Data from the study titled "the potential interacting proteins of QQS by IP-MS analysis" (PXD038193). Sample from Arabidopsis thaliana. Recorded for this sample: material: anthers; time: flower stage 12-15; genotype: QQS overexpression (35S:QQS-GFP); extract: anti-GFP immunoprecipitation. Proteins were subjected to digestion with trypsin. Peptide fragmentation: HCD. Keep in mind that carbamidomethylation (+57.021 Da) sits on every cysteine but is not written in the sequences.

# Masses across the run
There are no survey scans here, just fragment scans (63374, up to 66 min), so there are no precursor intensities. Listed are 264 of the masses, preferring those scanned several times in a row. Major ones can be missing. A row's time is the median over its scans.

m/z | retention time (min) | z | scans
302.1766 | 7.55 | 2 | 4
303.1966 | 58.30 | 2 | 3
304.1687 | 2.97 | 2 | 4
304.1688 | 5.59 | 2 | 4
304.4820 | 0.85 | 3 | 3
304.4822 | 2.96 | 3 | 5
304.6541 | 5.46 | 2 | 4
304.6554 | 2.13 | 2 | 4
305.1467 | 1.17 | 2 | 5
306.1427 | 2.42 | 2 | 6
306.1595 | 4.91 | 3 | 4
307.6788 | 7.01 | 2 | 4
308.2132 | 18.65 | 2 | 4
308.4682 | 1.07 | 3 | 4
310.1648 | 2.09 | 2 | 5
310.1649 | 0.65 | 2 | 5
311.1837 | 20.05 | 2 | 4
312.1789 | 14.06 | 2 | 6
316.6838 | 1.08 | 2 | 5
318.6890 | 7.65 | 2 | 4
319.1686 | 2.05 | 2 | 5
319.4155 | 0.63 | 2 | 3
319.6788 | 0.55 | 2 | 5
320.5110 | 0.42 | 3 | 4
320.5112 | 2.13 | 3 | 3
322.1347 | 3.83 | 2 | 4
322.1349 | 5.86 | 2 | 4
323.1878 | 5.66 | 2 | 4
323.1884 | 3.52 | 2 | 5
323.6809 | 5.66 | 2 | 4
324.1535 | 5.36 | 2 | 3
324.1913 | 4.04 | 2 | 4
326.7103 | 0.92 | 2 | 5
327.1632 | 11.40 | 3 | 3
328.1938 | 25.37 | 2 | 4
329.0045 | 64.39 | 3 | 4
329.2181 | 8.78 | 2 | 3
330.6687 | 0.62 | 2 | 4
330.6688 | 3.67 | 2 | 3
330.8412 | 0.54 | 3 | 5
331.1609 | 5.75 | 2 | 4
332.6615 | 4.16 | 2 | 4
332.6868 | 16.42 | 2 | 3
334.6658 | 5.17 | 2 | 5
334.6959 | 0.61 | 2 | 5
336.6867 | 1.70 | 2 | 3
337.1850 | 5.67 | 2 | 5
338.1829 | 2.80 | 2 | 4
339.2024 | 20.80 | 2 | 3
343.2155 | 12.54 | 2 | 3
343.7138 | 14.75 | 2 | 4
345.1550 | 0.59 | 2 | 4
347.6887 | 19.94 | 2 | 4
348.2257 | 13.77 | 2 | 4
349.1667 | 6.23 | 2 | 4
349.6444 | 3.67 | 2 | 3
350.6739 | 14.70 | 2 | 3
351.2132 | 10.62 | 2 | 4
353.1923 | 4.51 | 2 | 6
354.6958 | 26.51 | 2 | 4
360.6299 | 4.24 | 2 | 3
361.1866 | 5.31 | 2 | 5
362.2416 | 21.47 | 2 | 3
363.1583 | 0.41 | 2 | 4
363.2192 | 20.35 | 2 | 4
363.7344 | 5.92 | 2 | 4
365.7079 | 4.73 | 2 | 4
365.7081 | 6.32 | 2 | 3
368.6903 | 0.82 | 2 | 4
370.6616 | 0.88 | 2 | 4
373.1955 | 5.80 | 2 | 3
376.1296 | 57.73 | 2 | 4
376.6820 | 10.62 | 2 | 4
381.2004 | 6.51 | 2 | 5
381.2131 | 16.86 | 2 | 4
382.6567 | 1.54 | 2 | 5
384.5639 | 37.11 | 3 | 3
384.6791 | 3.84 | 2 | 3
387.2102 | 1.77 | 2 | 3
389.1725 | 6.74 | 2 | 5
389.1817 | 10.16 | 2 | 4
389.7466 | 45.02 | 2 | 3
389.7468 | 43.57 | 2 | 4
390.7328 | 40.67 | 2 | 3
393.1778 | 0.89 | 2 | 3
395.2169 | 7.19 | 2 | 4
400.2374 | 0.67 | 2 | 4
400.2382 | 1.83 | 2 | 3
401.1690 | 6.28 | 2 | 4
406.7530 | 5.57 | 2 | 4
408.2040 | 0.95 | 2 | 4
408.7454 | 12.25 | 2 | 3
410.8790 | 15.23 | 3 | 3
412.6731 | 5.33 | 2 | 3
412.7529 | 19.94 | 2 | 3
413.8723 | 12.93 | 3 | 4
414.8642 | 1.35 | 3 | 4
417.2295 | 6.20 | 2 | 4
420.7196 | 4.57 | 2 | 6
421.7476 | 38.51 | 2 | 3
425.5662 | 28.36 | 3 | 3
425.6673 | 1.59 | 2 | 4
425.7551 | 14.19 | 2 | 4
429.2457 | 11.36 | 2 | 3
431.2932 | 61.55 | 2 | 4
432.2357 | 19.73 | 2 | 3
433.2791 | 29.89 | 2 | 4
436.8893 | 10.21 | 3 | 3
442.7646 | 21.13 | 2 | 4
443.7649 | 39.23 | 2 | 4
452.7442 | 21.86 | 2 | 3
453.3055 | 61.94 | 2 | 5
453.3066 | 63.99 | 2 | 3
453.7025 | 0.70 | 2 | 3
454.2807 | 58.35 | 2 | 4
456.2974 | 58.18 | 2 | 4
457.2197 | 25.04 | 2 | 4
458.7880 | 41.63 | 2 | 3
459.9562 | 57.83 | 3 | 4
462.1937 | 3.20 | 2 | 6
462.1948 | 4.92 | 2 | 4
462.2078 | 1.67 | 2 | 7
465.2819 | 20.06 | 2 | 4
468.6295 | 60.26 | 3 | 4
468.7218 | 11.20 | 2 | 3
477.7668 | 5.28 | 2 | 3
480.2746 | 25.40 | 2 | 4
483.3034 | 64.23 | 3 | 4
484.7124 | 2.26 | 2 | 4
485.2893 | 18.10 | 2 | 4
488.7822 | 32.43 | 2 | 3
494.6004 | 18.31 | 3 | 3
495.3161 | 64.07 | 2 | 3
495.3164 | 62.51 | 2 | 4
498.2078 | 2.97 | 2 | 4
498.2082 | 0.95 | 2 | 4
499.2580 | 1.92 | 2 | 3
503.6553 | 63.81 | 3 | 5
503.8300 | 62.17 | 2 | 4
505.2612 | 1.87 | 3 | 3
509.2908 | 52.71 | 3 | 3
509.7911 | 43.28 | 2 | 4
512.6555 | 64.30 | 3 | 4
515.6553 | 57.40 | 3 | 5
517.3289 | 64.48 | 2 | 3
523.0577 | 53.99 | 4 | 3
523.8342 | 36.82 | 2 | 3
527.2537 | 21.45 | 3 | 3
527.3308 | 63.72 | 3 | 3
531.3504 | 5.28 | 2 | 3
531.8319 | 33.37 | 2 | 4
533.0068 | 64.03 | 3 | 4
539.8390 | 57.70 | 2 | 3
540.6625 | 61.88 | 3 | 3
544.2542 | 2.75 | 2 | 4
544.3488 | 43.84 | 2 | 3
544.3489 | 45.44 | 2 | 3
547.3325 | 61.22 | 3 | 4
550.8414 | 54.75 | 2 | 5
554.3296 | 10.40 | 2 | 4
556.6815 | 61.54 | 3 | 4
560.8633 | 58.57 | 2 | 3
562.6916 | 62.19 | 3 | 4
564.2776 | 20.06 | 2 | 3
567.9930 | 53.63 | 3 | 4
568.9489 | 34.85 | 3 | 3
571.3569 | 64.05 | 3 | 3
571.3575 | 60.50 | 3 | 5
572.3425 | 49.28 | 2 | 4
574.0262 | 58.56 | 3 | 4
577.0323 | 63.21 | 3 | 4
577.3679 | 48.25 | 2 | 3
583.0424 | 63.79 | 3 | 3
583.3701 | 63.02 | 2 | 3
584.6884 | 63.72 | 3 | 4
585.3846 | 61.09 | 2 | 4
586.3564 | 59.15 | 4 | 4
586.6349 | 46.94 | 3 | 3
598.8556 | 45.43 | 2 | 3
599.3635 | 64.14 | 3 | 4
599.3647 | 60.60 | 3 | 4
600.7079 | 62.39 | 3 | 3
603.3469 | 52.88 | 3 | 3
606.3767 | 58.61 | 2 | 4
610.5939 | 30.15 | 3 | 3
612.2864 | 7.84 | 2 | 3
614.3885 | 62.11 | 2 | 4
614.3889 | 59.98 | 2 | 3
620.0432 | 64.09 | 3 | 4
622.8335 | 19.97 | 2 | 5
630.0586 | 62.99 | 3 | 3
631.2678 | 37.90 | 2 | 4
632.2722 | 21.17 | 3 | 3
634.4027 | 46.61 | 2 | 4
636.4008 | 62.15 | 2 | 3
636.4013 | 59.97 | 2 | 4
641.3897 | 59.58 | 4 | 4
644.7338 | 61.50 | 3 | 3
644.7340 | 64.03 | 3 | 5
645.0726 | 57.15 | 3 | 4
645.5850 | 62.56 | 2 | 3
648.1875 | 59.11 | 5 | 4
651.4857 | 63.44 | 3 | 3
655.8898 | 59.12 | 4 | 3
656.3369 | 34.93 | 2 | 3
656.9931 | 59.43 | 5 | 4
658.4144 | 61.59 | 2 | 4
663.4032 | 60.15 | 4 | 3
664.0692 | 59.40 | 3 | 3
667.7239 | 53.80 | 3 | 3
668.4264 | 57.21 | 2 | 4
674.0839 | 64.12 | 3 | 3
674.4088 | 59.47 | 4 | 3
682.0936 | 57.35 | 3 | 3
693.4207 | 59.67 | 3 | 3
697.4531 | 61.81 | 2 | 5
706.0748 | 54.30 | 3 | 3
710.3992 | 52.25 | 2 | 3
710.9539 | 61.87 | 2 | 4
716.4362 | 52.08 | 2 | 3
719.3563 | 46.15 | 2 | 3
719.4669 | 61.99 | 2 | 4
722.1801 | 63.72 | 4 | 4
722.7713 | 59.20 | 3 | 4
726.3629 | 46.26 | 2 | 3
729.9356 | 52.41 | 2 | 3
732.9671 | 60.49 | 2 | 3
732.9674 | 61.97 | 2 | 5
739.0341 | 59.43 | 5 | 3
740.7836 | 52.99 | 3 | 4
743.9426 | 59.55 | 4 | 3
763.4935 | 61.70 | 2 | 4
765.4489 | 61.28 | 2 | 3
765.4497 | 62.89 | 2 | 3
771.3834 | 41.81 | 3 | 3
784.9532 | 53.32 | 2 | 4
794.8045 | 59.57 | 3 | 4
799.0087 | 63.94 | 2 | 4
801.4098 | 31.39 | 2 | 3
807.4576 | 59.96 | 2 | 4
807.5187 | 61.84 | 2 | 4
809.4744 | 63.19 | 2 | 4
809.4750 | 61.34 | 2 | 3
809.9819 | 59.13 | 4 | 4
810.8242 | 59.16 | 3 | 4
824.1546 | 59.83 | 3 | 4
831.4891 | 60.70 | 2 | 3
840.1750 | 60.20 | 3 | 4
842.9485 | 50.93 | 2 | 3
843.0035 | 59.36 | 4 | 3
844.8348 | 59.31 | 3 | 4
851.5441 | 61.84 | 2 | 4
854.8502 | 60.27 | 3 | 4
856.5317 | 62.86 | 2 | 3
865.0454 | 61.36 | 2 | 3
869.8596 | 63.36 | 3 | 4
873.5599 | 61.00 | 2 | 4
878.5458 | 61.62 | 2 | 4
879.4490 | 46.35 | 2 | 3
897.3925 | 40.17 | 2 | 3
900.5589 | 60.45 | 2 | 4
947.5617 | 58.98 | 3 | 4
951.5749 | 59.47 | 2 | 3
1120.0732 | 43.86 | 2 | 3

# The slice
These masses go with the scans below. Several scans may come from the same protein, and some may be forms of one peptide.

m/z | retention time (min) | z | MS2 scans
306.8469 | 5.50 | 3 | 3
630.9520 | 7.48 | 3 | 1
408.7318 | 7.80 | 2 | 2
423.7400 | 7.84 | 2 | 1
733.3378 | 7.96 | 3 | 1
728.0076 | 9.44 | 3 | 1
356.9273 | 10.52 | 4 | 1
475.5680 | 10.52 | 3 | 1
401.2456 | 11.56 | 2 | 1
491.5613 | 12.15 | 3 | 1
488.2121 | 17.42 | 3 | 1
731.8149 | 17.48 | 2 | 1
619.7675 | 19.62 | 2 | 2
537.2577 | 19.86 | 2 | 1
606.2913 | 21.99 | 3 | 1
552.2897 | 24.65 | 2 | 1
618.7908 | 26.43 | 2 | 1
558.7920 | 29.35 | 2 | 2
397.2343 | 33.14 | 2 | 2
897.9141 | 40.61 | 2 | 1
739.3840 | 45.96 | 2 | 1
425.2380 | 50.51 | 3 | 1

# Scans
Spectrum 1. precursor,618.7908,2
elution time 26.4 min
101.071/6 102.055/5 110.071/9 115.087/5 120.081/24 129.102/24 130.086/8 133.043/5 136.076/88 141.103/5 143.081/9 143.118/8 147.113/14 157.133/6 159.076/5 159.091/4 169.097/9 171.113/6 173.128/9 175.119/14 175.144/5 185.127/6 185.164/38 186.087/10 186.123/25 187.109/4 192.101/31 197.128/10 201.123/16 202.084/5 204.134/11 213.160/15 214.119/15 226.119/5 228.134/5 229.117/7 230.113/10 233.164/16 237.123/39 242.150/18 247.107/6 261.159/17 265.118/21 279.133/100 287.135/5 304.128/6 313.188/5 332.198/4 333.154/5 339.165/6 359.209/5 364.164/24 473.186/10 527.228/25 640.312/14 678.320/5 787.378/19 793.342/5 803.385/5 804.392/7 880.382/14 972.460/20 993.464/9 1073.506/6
Sequence: YTGQFLYCGK
Est. probability: 0.99
Fragment annotation: 147.113 y1, 204.134 y2, 364.164 y3, 527.228 y4, 640.312 y5, 787.378 y6, 972.460 y8, 1073.506 y9, 265.118 b2, 129.102 y1-H2O, 130.086 y1-NH3, 186.123 y2-H2O, 187.109 y2-NH3, 247.107 b2-H2O, 304.128 b3-H2O, 237.123 a2, 287.135 int TGQ, 333.154 int GQF, 101.071 imm Q, 120.081 imm F, 133.043 imm C(cam), 136.076 imm Y

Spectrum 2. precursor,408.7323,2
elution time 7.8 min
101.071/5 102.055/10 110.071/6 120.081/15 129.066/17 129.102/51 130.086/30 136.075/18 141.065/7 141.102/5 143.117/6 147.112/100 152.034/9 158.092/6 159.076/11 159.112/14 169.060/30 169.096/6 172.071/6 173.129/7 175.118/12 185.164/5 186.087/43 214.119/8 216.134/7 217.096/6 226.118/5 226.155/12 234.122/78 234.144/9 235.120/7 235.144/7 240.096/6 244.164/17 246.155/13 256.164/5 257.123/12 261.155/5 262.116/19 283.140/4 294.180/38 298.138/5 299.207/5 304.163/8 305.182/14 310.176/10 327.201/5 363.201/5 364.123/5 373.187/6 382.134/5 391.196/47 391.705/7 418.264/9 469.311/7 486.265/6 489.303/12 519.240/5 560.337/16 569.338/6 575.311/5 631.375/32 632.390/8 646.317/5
Sequence: GQAAALASK
Est. probability: 0.99
Fragment annotation: 147.112 y1, 234.144 y2, 305.182 y3, 418.264 y4, 489.303 y5, 560.337 y6, 631.375 y7, 186.087 b2, 257.123 b3, 129.102 y1-H2O, 130.086 y1-NH3, 216.134 y2-H2O, 169.060 b2-NH3, 240.096 b3-NH3, 158.092 a2, 214.119 int AAA, 256.164 int AAL, 327.201 int AAAL, 101.071 imm Q

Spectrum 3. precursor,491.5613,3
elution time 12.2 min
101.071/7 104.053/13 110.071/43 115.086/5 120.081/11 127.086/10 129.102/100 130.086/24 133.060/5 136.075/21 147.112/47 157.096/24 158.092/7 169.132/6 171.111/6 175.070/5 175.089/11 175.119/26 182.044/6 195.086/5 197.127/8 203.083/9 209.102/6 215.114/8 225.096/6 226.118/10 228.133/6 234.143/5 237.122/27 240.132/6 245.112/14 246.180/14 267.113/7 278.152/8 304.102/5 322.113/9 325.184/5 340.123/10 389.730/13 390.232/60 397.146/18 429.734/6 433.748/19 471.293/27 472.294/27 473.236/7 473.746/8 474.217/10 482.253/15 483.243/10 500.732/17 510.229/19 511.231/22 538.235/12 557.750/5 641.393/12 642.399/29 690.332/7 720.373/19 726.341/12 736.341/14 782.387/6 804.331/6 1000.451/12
Sequence: GVAMNPVEHPHGGGN
Est. probability: 0.90
Fragment annotation: 133.060 y1, 538.235 y6, 804.331 y8, 1000.451 y10, 500.732 y10++, 557.750 y11++, 157.096 b2, 228.133 b3, 129.102 a2, 104.053 imm M, 110.071 imm H

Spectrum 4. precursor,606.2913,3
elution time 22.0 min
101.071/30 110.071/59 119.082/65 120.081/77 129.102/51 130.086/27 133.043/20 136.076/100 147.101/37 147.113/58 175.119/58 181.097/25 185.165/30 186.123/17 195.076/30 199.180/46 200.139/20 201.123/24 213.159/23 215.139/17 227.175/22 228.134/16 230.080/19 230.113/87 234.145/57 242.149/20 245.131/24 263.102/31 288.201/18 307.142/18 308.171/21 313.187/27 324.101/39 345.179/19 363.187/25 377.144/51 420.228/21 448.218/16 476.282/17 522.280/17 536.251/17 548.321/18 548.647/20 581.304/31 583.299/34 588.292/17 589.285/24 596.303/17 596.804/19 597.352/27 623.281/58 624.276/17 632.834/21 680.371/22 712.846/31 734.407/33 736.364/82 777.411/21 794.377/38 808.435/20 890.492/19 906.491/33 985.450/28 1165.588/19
Sequence: TQYCVSCAIHSHVVR
Est. probability: 0.99
Fragment annotation: 175.119 y1, 597.352 y5, 734.407 y6, 1165.588 y10, 583.299 y10++, 632.834 y11++, 712.846 y12++, 794.377 y13++, 230.113 b2, 101.071 imm Q, 110.071 imm H, 133.043 imm C(cam), 136.076 imm Y

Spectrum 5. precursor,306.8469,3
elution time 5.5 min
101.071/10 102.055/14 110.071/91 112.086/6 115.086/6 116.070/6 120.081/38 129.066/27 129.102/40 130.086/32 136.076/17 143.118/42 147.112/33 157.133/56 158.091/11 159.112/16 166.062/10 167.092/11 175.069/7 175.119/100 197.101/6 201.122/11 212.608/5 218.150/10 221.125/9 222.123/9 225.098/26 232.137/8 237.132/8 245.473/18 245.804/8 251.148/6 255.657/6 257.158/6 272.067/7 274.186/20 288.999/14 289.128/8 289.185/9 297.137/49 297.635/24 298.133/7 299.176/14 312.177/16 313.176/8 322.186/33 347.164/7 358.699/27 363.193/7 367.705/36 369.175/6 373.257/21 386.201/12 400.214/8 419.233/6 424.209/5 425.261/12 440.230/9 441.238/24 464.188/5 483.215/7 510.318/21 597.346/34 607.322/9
Sequence: AIHSHVVR
Est. probability: 0.99
Fragment annotation: 175.119 y1, 274.186 y2, 373.257 y3, 510.318 y4, 255.657 y4++, 597.346 y5, 299.176 y5++, 367.705 y6++, 245.473 y6+++, 322.186 b3, 158.091 y1-NH3, 257.158 y2-NH3, 358.699 y6-H2O++, 157.133 a2, 197.101 int HS-CO, 225.098 int HS, 237.132 int HV, 251.148 int IH, 110.071 imm H, 112.086 imm R-NH3

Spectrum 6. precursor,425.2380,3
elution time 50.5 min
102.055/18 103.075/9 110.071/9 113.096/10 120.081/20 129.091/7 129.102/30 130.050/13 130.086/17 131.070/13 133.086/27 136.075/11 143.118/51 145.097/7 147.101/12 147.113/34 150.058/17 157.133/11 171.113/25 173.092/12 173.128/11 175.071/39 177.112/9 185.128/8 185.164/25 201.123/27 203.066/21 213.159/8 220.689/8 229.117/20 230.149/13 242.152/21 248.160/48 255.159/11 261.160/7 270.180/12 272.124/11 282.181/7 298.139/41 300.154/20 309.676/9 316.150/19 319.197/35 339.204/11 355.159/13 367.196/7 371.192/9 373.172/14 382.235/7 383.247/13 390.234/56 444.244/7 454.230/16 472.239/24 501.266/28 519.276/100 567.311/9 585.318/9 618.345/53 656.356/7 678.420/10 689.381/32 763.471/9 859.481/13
Sequence: DSLVGLAVEAATK
Est. probability: 0.99
Fragment annotation: 147.113 y1, 248.160 y2, 319.197 y3, 390.234 y4, 519.276 y5, 618.345 y6, 309.676 y6++, 689.381 y7, 859.481 y9, 203.066 b2, 316.150 b3, 472.239 b5, 585.318 b6, 656.356 b7, 129.102 y1-H2O, 130.086 y1-NH3, 230.149 y2-H2O, 501.266 y5-H2O, 298.139 b3-H2O, 454.230 b5-H2O, 567.311 b6-H2O, 175.071 a2, 444.244 a5, 143.118 int GL-CO, 145.097 int AT-CO, 157.133 int LA-CO, 171.113 int GL, 173.092 int AT, 173.128 int SL-CO, 185.128 int LA, 185.164 int LV-CO, 201.123 int SL, 213.159 int LV, 229.117 int VE, 270.180 int LVG, 272.124 int EAA, 300.154 int AVE, 371.192 int AVEA, 373.172 int EAAT, 102.055 imm E

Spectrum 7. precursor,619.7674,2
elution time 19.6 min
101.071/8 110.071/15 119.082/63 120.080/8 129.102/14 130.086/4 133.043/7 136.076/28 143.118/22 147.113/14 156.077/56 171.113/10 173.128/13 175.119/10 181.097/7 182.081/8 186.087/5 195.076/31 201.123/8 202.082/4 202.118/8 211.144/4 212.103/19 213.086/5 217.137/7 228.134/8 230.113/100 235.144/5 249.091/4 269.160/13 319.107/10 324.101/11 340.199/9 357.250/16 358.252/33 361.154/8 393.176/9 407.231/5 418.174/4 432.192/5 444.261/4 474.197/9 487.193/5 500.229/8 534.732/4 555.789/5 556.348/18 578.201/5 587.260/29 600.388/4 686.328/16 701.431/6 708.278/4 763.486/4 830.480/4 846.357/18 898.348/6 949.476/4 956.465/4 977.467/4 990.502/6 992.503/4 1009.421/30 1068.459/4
Relative to scan 4, the neutral mass is about 578.33 Da lighter. The peaks in common include that scan's b2. Shifted by that mass: that scan's y6 to 156.077 (y1 here), y10 to 587.260 (y5 here).
Sequence: TQYCVSCAIH
Est. probability: 0.99
Fragment annotation: 156.077 y1, 269.160 y2, 340.199 y3, 500.229 y4, 587.260 y5, 686.328 y6, 846.357 y7, 1009.421 y8, 230.113 b2, 393.176 b3, 212.103 b2-H2O, 213.086 b2-NH3, 202.118 a2, 319.107 int SCA, 324.101 int YC, 418.174 int VSCA, 432.192 int SCAI, 101.071 imm Q, 110.071 imm H, 133.043 imm C(cam), 136.076 imm Y

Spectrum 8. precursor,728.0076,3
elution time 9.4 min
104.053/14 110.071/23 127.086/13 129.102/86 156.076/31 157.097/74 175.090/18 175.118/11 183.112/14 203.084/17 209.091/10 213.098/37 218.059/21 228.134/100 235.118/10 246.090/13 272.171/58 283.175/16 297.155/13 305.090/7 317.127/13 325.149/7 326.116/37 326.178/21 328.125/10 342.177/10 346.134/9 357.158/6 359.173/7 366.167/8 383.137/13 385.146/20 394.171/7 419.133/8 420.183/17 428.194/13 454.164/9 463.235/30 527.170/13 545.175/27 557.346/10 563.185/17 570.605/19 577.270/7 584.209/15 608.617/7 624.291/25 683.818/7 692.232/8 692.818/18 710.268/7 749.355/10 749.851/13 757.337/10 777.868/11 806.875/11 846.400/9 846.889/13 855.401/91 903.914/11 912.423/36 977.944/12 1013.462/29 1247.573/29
Compared with scan 3, this peptide measures about 709.34 Da heavier. Recurring here: that scan's b2 and b3. Moved by the same mass, divided by the ion's charge: scan 3's y6 to 1247.573 (y12 here), y10++ to 855.401 (y16++ here), y11++ to 912.423 (y17++ here).
Sequence: GVAMNPVEHPHGGGNHQHIGH
Est. probability: 0.99
Fragment annotation: 156.076 y1, 213.098 y2, 326.178 y3, 463.235 y4, 1013.462 y10, 1247.573 y12, 624.291 y12++, 692.818 y13++, 757.337 y14++, 806.875 y15++, 855.401 y16++, 912.423 y17++, 977.944 y18++, 157.097 b2, 228.134 b3, 359.173 b4, 846.400 y16-H2O++, 846.889 y16-NH3++, 903.914 y17-NH3++, 129.102 a2, 175.090 int AM-CO, 203.084 int AM, 235.118 int HP, 246.090 int MN, 317.127 int AMN, 104.053 imm M, 110.071 imm H

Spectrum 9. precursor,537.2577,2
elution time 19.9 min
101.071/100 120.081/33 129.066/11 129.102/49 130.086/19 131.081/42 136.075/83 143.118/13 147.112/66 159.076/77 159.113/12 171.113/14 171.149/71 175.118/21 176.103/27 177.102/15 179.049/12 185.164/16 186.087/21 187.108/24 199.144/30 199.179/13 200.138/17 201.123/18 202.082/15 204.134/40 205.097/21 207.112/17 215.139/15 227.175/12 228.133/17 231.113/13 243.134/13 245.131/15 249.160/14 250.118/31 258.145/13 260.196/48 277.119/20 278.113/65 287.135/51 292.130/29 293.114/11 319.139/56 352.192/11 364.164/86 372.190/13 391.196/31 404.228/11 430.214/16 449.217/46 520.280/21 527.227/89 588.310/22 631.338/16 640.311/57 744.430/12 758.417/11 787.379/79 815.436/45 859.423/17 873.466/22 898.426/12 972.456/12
Compared with scan 1, the neutral mass is about 163.07 Da lighter. Recurring here: that scan's y1, y2, y3, y4, y5, y6 and y8.
Sequence: TGQFLYCGK
Est. probability: 0.99
Fragment annotation: 147.112 y1, 204.134 y2, 364.164 y3, 527.227 y4, 640.311 y5, 787.379 y6, 972.456 y8, 159.076 b2, 287.135 b3, 129.102 y1-H2O, 130.086 y1-NH3, 187.108 y2-NH3, 131.081 a2, 101.071 imm Q, 120.081 imm F, 136.075 imm Y

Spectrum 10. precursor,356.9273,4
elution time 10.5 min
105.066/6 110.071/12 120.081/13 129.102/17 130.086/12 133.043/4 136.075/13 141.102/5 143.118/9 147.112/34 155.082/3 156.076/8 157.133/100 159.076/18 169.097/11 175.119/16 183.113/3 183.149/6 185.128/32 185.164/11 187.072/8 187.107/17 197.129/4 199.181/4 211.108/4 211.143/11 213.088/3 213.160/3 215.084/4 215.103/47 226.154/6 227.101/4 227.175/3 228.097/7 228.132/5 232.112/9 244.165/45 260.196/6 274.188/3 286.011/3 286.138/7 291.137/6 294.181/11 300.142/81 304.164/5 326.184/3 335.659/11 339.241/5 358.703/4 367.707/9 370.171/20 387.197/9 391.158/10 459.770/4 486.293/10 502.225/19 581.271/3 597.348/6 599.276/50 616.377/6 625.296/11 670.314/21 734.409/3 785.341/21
Compared with scan 4, this peptide measures about 392.17 Da lighter. The peaks in common include scan 4's y1, y5 and y6.
Sequence: CVSCAIHSHVVR
Est. probability: 0.60
Fragment annotation: 175.119 y1, 274.188 y2, 597.348 y5, 734.409 y6, 367.707 y6++, 459.770 y8++, 358.703 y6-H2O++, 133.043 a1, 232.112 a2, 110.071 imm H

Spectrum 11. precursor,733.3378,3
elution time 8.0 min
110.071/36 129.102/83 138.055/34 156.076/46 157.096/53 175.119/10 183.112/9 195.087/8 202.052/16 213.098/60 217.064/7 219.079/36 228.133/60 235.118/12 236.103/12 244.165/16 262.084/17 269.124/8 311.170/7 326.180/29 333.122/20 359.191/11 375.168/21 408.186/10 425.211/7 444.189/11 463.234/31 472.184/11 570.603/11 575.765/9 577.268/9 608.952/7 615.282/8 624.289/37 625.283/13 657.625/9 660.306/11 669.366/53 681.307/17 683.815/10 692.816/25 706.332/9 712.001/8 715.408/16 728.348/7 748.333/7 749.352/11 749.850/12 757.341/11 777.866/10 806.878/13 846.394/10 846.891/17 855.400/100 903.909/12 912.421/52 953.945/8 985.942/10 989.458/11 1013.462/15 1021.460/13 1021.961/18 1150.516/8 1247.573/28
Compared with scan 8, the neutral mass is about 15.99 Da heavier. Recurring here: that scan's y10, y12, y12++, y13++, y14++, y15++, y16++ and y17++. Shifted by that mass, divided by the ion's charge: that scan's b4 to 375.168, y18++ to 985.942.
Sequence: GVAM[+15.9949]NPVEHPHGGGNHQHIGH
Est. probability: 0.99
Fragment annotation: 156.076 y1, 213.098 y2, 326.180 y3, 463.234 y4, 1013.462 y10, 1150.516 y11, 575.765 y11++, 1247.573 y12, 624.289 y12++, 692.816 y13++, 757.341 y14++, 806.878 y15++, 855.400 y16++, 912.421 y17++, 985.942 y18++, 657.625 y18+++, 1021.460 y19++, 681.307 y19+++, 157.096 b2, 228.133 b3, 375.168 b4, 1021.961 b20++, 195.087 y2-H2O, 748.333 y14-H2O++, 846.394 y16-H2O++, 846.891 y16-NH3++, 903.909 y17-NH3++, 953.945 y18-CH4SO++, 989.458 y19-CH4SO++, 311.170 b4-CH4SO, 425.211 b5-CH4SO, 472.184 b5-NH3, 129.102 a2, 712.001 prec-CH4SO+++, 219.079 int AM[+15.9949], 235.118 int HP, 262.084 int M[+15.9949]N, 333.122 int AM[+15.9949]N, 110.071 imm H

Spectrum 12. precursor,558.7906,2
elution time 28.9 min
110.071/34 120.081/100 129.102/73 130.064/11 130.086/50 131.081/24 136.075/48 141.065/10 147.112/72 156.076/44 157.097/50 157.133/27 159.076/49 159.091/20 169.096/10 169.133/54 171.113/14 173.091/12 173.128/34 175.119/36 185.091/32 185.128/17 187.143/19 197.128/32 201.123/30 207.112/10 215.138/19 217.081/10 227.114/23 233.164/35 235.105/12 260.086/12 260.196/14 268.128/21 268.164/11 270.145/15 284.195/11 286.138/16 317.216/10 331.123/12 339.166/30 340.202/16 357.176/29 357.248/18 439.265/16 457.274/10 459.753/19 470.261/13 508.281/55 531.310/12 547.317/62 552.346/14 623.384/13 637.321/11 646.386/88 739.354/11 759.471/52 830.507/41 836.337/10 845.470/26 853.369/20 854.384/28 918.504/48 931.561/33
Sequence: ASGDYAIVIAH
Est. probability: 0.95
Fragment annotation: 156.076 y1, 227.114 y2, 340.202 y3, 439.265 y4, 552.346 y5, 623.384 y6, 159.076 b2, 331.123 b4, 141.065 b2-H2O, 131.081 a2, 110.071 imm H, 136.075 imm Y

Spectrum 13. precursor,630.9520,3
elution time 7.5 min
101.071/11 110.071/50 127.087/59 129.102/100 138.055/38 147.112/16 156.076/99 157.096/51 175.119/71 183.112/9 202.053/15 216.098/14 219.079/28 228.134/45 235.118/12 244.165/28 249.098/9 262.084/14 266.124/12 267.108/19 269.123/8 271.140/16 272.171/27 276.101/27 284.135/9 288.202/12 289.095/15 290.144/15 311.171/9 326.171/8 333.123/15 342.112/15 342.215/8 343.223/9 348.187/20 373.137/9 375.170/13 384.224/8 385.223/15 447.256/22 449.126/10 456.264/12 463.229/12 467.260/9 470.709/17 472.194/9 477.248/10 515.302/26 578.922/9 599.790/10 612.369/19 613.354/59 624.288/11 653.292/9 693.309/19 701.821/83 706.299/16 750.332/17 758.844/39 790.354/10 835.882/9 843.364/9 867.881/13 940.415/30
Compared with scan 11, the neutral mass is about 307.16 Da lighter. The peaks in common include that scan's b2, b3, b4 and y1. Moved by the same mass, divided by the ion's charge: scan 11's y10 to 706.299 (y7 here), y11 to 843.364 (y8 here), y12 to 940.415 (y9 here), y12++ to 470.709 (y9++ here), y15++ to 653.292 (y12++ here).
Sequence: GVAM[+15.9949]NPVEHPHGGGNHQH
Est. probability: 0.99
Fragment annotation: 156.076 y1, 284.135 y2, 706.299 y7, 843.364 y8, 940.415 y9, 470.709 y9++, 653.292 y12++, 701.821 y13++, 758.844 y14++, 867.881 y16++, 578.922 y16+++, 157.096 b2, 228.134 b3, 375.170 b4, 266.124 y2-H2O, 267.108 y2-NH3, 693.309 y13-NH3++, 750.332 y14-NH3++, 835.882 y16-CH4SO++, 311.171 b4-CH4SO, 129.102 a2, 219.079 int AM[+15.9949], 235.118 int HP, 262.084 int M[+15.9949]N, 326.171 int PVE, 333.123 int AM[+15.9949]N, 463.229 int PVEH, 101.071 imm Q, 110.071 imm H

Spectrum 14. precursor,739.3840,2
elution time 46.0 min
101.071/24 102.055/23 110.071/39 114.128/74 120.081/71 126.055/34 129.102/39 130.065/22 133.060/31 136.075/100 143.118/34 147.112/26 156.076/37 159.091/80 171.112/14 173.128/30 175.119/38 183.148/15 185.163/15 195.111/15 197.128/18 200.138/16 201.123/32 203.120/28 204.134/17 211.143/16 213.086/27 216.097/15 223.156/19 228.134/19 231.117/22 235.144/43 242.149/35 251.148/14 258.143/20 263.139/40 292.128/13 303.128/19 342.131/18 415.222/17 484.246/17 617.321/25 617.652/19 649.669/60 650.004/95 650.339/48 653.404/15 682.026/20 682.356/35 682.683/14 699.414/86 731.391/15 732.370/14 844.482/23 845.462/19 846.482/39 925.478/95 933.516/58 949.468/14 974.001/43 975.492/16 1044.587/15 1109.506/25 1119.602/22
Sequence: STNMSILDAEVLGK
Est. probability: 0.90
Fragment annotation: 147.112 y1, 204.134 y2, 731.391 y7, 844.482 y8, 1044.587 y10, 303.128 b3, 129.102 y1-H2O, 102.055 imm E

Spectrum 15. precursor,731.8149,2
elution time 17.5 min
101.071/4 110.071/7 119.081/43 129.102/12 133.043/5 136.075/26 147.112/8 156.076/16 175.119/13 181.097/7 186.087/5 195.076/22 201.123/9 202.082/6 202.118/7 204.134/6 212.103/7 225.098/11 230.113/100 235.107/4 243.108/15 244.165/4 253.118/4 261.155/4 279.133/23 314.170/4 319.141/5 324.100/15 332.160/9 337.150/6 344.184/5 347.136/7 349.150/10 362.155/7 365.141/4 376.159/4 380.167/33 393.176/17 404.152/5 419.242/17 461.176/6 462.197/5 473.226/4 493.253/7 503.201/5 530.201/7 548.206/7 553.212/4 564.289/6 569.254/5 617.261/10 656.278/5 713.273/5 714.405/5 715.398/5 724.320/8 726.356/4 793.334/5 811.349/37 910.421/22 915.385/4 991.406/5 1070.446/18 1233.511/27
Relative to scan 7, the neutral mass is about 224.10 Da heavier. The peaks in common include scan 7's b2, b3 and y1. Moved by the same mass: that scan's y2 to 493.253 (y4 here), y3 to 564.289 (y5 here), y4 to 724.320 (y6 here), y5 to 811.349 (y7 here), y6 to 910.421 (y8 here).
Sequence: TQYCVSCAIHSH
Est. probability: 0.99
Fragment annotation: 156.076 y1, 243.108 y2, 380.167 y3, 493.253 y4, 564.289 y5, 724.320 y6, 811.349 y7, 910.421 y8, 1070.446 y9, 1233.511 y10, 617.261 y10++, 230.113 b2, 393.176 b3, 553.212 b4, 225.098 y2-H2O, 362.155 y3-H2O, 793.334 y7-H2O, 212.103 b2-H2O, 202.118 a2, 324.100 int YC, 347.136 int CVS, 101.071 imm Q, 110.071 imm H, 133.043 imm C(cam), 136.075 imm Y

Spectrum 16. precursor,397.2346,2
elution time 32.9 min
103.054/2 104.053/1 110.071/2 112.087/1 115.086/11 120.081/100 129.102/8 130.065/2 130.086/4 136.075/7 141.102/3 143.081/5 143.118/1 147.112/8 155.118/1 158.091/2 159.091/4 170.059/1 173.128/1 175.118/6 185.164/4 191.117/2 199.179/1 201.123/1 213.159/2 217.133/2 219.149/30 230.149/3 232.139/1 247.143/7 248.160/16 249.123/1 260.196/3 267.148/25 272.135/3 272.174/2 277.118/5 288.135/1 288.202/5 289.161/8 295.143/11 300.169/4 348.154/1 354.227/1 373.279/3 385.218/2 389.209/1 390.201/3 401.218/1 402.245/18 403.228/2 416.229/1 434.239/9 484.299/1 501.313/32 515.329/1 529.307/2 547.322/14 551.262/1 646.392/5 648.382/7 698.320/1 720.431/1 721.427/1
Sequence: AYNALLK at M+1
Est. probability: 0.35
Fragment annotation: 147.112 y1, 260.196 y2, 373.279 y3, 721.427 y6, 129.102 y1-H2O, 130.086 y1-NH3, 136.075 imm Y
Looks chimeric with: FFVIGGR/2 at m/z 398.23, with 175.118 y1, 232.139 y2, 289.161 y3, 295.143 b2, 402.245 y4, 501.313 y5, 648.382 y6

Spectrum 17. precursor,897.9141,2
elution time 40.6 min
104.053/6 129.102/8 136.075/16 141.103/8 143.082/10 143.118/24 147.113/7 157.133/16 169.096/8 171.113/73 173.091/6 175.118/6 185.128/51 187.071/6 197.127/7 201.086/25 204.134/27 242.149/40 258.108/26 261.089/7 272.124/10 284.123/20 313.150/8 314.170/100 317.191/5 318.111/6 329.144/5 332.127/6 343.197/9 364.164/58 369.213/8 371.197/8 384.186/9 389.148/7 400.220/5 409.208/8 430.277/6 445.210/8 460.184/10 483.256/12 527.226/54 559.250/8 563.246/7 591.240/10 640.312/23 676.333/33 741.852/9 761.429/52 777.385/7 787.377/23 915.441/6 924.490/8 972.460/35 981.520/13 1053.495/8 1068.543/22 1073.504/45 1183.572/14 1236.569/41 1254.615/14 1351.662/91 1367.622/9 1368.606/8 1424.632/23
Relative to scan 1, the neutral mass is about 558.25 Da heavier. Shared peaks include that scan's y1, y2, y3, y4, y5, y6, y8 and y9.
Sequence: VAAEGMYTGQFLYCGK
Est. probability: 0.99
Fragment annotation: 147.113 y1, 204.134 y2, 364.164 y3, 527.226 y4, 640.312 y5, 787.377 y6, 915.441 y7, 972.460 y8, 1073.504 y9, 1236.569 y10, 1367.622 y11, 1424.632 y12, 171.113 b2, 242.149 b3, 559.250 b6, 129.102 y1-H2O, 143.118 a2, 143.082 int AA, 173.091 int AE-CO, 187.071 int EG, 201.086 int AE, 258.108 int AEG, 272.124 int AAE, 318.111 int EGM, 329.144 int AAEG, 389.148 int AEGM, 104.053 imm M, 136.075 imm Y

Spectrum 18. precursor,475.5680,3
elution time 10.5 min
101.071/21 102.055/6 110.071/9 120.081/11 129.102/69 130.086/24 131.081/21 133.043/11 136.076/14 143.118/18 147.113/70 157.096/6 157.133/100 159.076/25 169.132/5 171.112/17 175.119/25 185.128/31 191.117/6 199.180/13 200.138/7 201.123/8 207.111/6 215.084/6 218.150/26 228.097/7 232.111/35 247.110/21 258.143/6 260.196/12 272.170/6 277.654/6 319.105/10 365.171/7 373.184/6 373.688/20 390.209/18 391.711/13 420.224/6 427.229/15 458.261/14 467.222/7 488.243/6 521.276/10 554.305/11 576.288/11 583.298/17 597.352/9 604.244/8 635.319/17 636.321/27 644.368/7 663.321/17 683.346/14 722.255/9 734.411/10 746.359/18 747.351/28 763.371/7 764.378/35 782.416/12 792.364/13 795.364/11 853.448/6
Against scan 4, the neutral mass is about 392.17 Da lighter. The peaks in common include scan 4's y1, y5, y6 and y10++.
Sequence: CVSCAIHSHVVR
Est. probability: 0.60
Fragment annotation: 175.119 y1, 597.352 y5, 734.411 y6, 583.298 y10++, 133.043 a1, 232.111 a2, 110.071 imm H

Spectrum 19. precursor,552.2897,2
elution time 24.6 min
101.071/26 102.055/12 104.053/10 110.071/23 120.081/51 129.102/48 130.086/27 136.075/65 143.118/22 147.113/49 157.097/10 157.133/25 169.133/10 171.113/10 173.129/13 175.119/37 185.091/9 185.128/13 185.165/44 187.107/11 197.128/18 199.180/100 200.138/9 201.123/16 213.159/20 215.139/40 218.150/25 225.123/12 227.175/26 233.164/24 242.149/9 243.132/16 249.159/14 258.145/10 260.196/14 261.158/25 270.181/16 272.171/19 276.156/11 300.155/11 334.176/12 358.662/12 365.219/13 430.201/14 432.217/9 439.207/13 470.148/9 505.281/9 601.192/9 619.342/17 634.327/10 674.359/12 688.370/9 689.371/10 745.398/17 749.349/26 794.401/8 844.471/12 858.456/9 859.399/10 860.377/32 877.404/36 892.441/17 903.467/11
Sequence: LLQDENMLK
Est. probability: 0.99
Fragment annotation: 147.113 y1, 260.196 y2, 505.281 y4, 634.327 y5, 749.349 y6, 877.404 y7, 439.207 y7++, 227.175 b2, 129.102 y1-H2O, 130.086 y1-NH3, 859.399 y7-H2O, 860.377 y7-NH3, 430.201 y7-H2O++, 199.180 a2, 101.071 imm Q, 102.055 imm E, 104.053 imm M

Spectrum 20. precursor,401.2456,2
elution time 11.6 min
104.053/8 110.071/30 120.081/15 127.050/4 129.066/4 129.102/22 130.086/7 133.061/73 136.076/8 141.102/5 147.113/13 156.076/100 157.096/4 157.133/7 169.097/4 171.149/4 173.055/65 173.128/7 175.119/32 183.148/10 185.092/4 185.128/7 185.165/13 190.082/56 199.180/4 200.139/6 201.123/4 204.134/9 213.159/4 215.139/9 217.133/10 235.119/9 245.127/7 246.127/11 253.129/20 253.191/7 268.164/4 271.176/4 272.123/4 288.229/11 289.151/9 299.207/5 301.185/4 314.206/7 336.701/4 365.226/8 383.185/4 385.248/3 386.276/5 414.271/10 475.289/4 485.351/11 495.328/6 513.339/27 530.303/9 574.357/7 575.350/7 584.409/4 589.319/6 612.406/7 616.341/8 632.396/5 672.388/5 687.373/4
Sequence: KATLVVGN
Est. probability: 0.99
Fragment annotation: 133.061 y1, 190.082 y2, 289.151 y3, 200.139 b2, 301.185 b3, 414.271 b4, 513.339 b5, 612.406 b6, 173.055 y2-NH3, 272.123 y3-NH3, 495.328 b5-H2O, 386.276 a4, 584.409 a6, 314.206 int TLV

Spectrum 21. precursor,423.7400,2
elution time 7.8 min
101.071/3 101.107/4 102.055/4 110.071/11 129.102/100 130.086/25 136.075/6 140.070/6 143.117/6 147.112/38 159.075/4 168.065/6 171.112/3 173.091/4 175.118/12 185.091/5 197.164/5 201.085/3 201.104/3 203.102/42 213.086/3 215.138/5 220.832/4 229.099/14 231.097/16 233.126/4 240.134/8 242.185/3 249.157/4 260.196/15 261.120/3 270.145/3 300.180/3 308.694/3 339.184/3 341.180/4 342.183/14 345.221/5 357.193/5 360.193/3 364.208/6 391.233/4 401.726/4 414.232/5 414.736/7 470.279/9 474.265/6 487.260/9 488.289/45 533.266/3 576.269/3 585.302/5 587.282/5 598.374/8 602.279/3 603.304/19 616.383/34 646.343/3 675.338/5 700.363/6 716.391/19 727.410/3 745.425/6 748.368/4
Sequence: TEKPMLK
Est. probability: 0.99
Fragment annotation: 147.112 y1, 260.196 y2, 391.233 y3, 488.289 y4, 616.383 y5, 308.694 y5++, 745.425 y6, 231.097 b2, 587.282 b5, 700.363 b6, 129.102 y1-H2O, 130.086 y1-NH3, 242.185 y2-H2O, 470.279 y4-H2O, 300.180 y5-NH3++, 727.410 y6-H2O, 364.208 y6-H2O++, 213.086 b2-H2O, 341.180 b3-H2O, 203.102 a2, 414.736 prec-H2O++, 201.104 int PM-CO, 229.099 int PM, 342.183 int PML, 357.193 int KPM, 101.107 imm K, 102.055 imm E

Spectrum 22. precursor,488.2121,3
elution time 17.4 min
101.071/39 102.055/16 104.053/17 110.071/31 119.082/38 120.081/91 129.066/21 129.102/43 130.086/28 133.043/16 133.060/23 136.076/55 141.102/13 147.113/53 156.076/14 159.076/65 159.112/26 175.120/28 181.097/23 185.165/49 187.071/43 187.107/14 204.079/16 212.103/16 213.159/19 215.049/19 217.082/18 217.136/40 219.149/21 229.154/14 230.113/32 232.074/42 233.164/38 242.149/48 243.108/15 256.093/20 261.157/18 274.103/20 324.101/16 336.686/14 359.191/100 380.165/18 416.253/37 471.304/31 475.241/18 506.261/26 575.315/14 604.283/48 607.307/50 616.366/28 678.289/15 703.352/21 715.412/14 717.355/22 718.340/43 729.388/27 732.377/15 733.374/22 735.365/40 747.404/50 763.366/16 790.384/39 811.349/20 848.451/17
The same neutral mass as scan 15, in a different charge state and at about the same time. Shared peaks include that scan's b2, y1, y2, y3 and y7.
Sequence: TQYCVSCAIHSH
Est. probability: 0.70
Fragment annotation: 156.076 y1, 243.108 y2, 380.165 y3, 811.349 y7, 230.113 b2, 475.241 y4-H2O, 212.103 b2-H2O, 101.071 imm Q, 110.071 imm H, 133.043 imm C(cam), 136.076 imm Y

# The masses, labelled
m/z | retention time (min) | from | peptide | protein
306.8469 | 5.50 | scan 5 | AIHSHVVR | RPS26A (or a close relative)
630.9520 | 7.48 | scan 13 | GVAM[+15.9949]NPVEHPHGGGNHQH | RPL8C (or a close relative)
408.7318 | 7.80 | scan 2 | GQAAALASK | RPL8C
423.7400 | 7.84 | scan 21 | TEKPMLK | RPL8C (or a close relative)
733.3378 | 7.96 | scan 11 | GVAM[+15.9949]NPVEHPHGGGNHQHIGH | RPL8C (or a close relative)
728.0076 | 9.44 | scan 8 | GVAMNPVEHPHGGGNHQHIGH | RPL8C (or a close relative)
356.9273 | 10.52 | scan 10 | CVSCAIHSHVVR (uncertain) | RPS26A (or a close relative), if the peptide is right
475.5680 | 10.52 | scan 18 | CVSCAIHSHVVR (uncertain) | RPS26A (or a close relative), if the peptide is right
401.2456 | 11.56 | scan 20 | KATLVVGN | RPL8C (or a close relative)
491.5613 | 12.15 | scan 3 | GVAMNPVEHPHGGGN | RPL8C (or a close relative)
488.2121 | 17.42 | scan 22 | TQYCVSCAIHSH (uncertain) | RPS26A (or a close relative), if the peptide is right
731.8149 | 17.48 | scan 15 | TQYCVSCAIHSH | RPS26A (or a close relative)
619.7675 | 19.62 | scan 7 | TQYCVSCAIH | RPS26A (or a close relative)
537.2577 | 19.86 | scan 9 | TGQFLYCGK | RPL8C (or a close relative)
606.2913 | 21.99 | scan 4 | TQYCVSCAIHSHVVR | RPS26A (or a close relative)
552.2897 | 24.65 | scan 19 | LLQDENMLK | PKP3
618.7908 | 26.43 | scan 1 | YTGQFLYCGK | RPL8C (or a close relative)
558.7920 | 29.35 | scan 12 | ASGDYAIVIAH | RPL8C (or a close relative)
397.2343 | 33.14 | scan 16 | AYNALLK at M+1 (only a guess) | -
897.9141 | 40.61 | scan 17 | VAAEGMYTGQFLYCGK | RPL8C (or a close relative)
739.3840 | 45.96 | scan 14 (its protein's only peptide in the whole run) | STNMSILDAEVLGK | At5g11330 (Q9LFM4) (rests on one peptide)
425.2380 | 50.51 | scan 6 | DSLVGLAVEAATK | At1g62640

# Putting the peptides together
- Scans 1, 2, 3, 8, 9, 11, 12, 13, 17, 20 and 21: 10 peptides of Large ribosomal subunit protein uL2x (RPL8C, Q42064). These scans cover residues 77-100, 129-139, 175-181, 201-221 and 248-256 of its 258 residues. 9 of the peptides could also come from a close relative.
- Scans 4, 5, 7 and 15: 4 peptides of Small ribosomal subunit protein eS26y (RPS26A, P49206). These scans cover residues 71-85 of its 131 residues. Each could also come from a close relative. Scans 10, 18 and 22 may belong here too.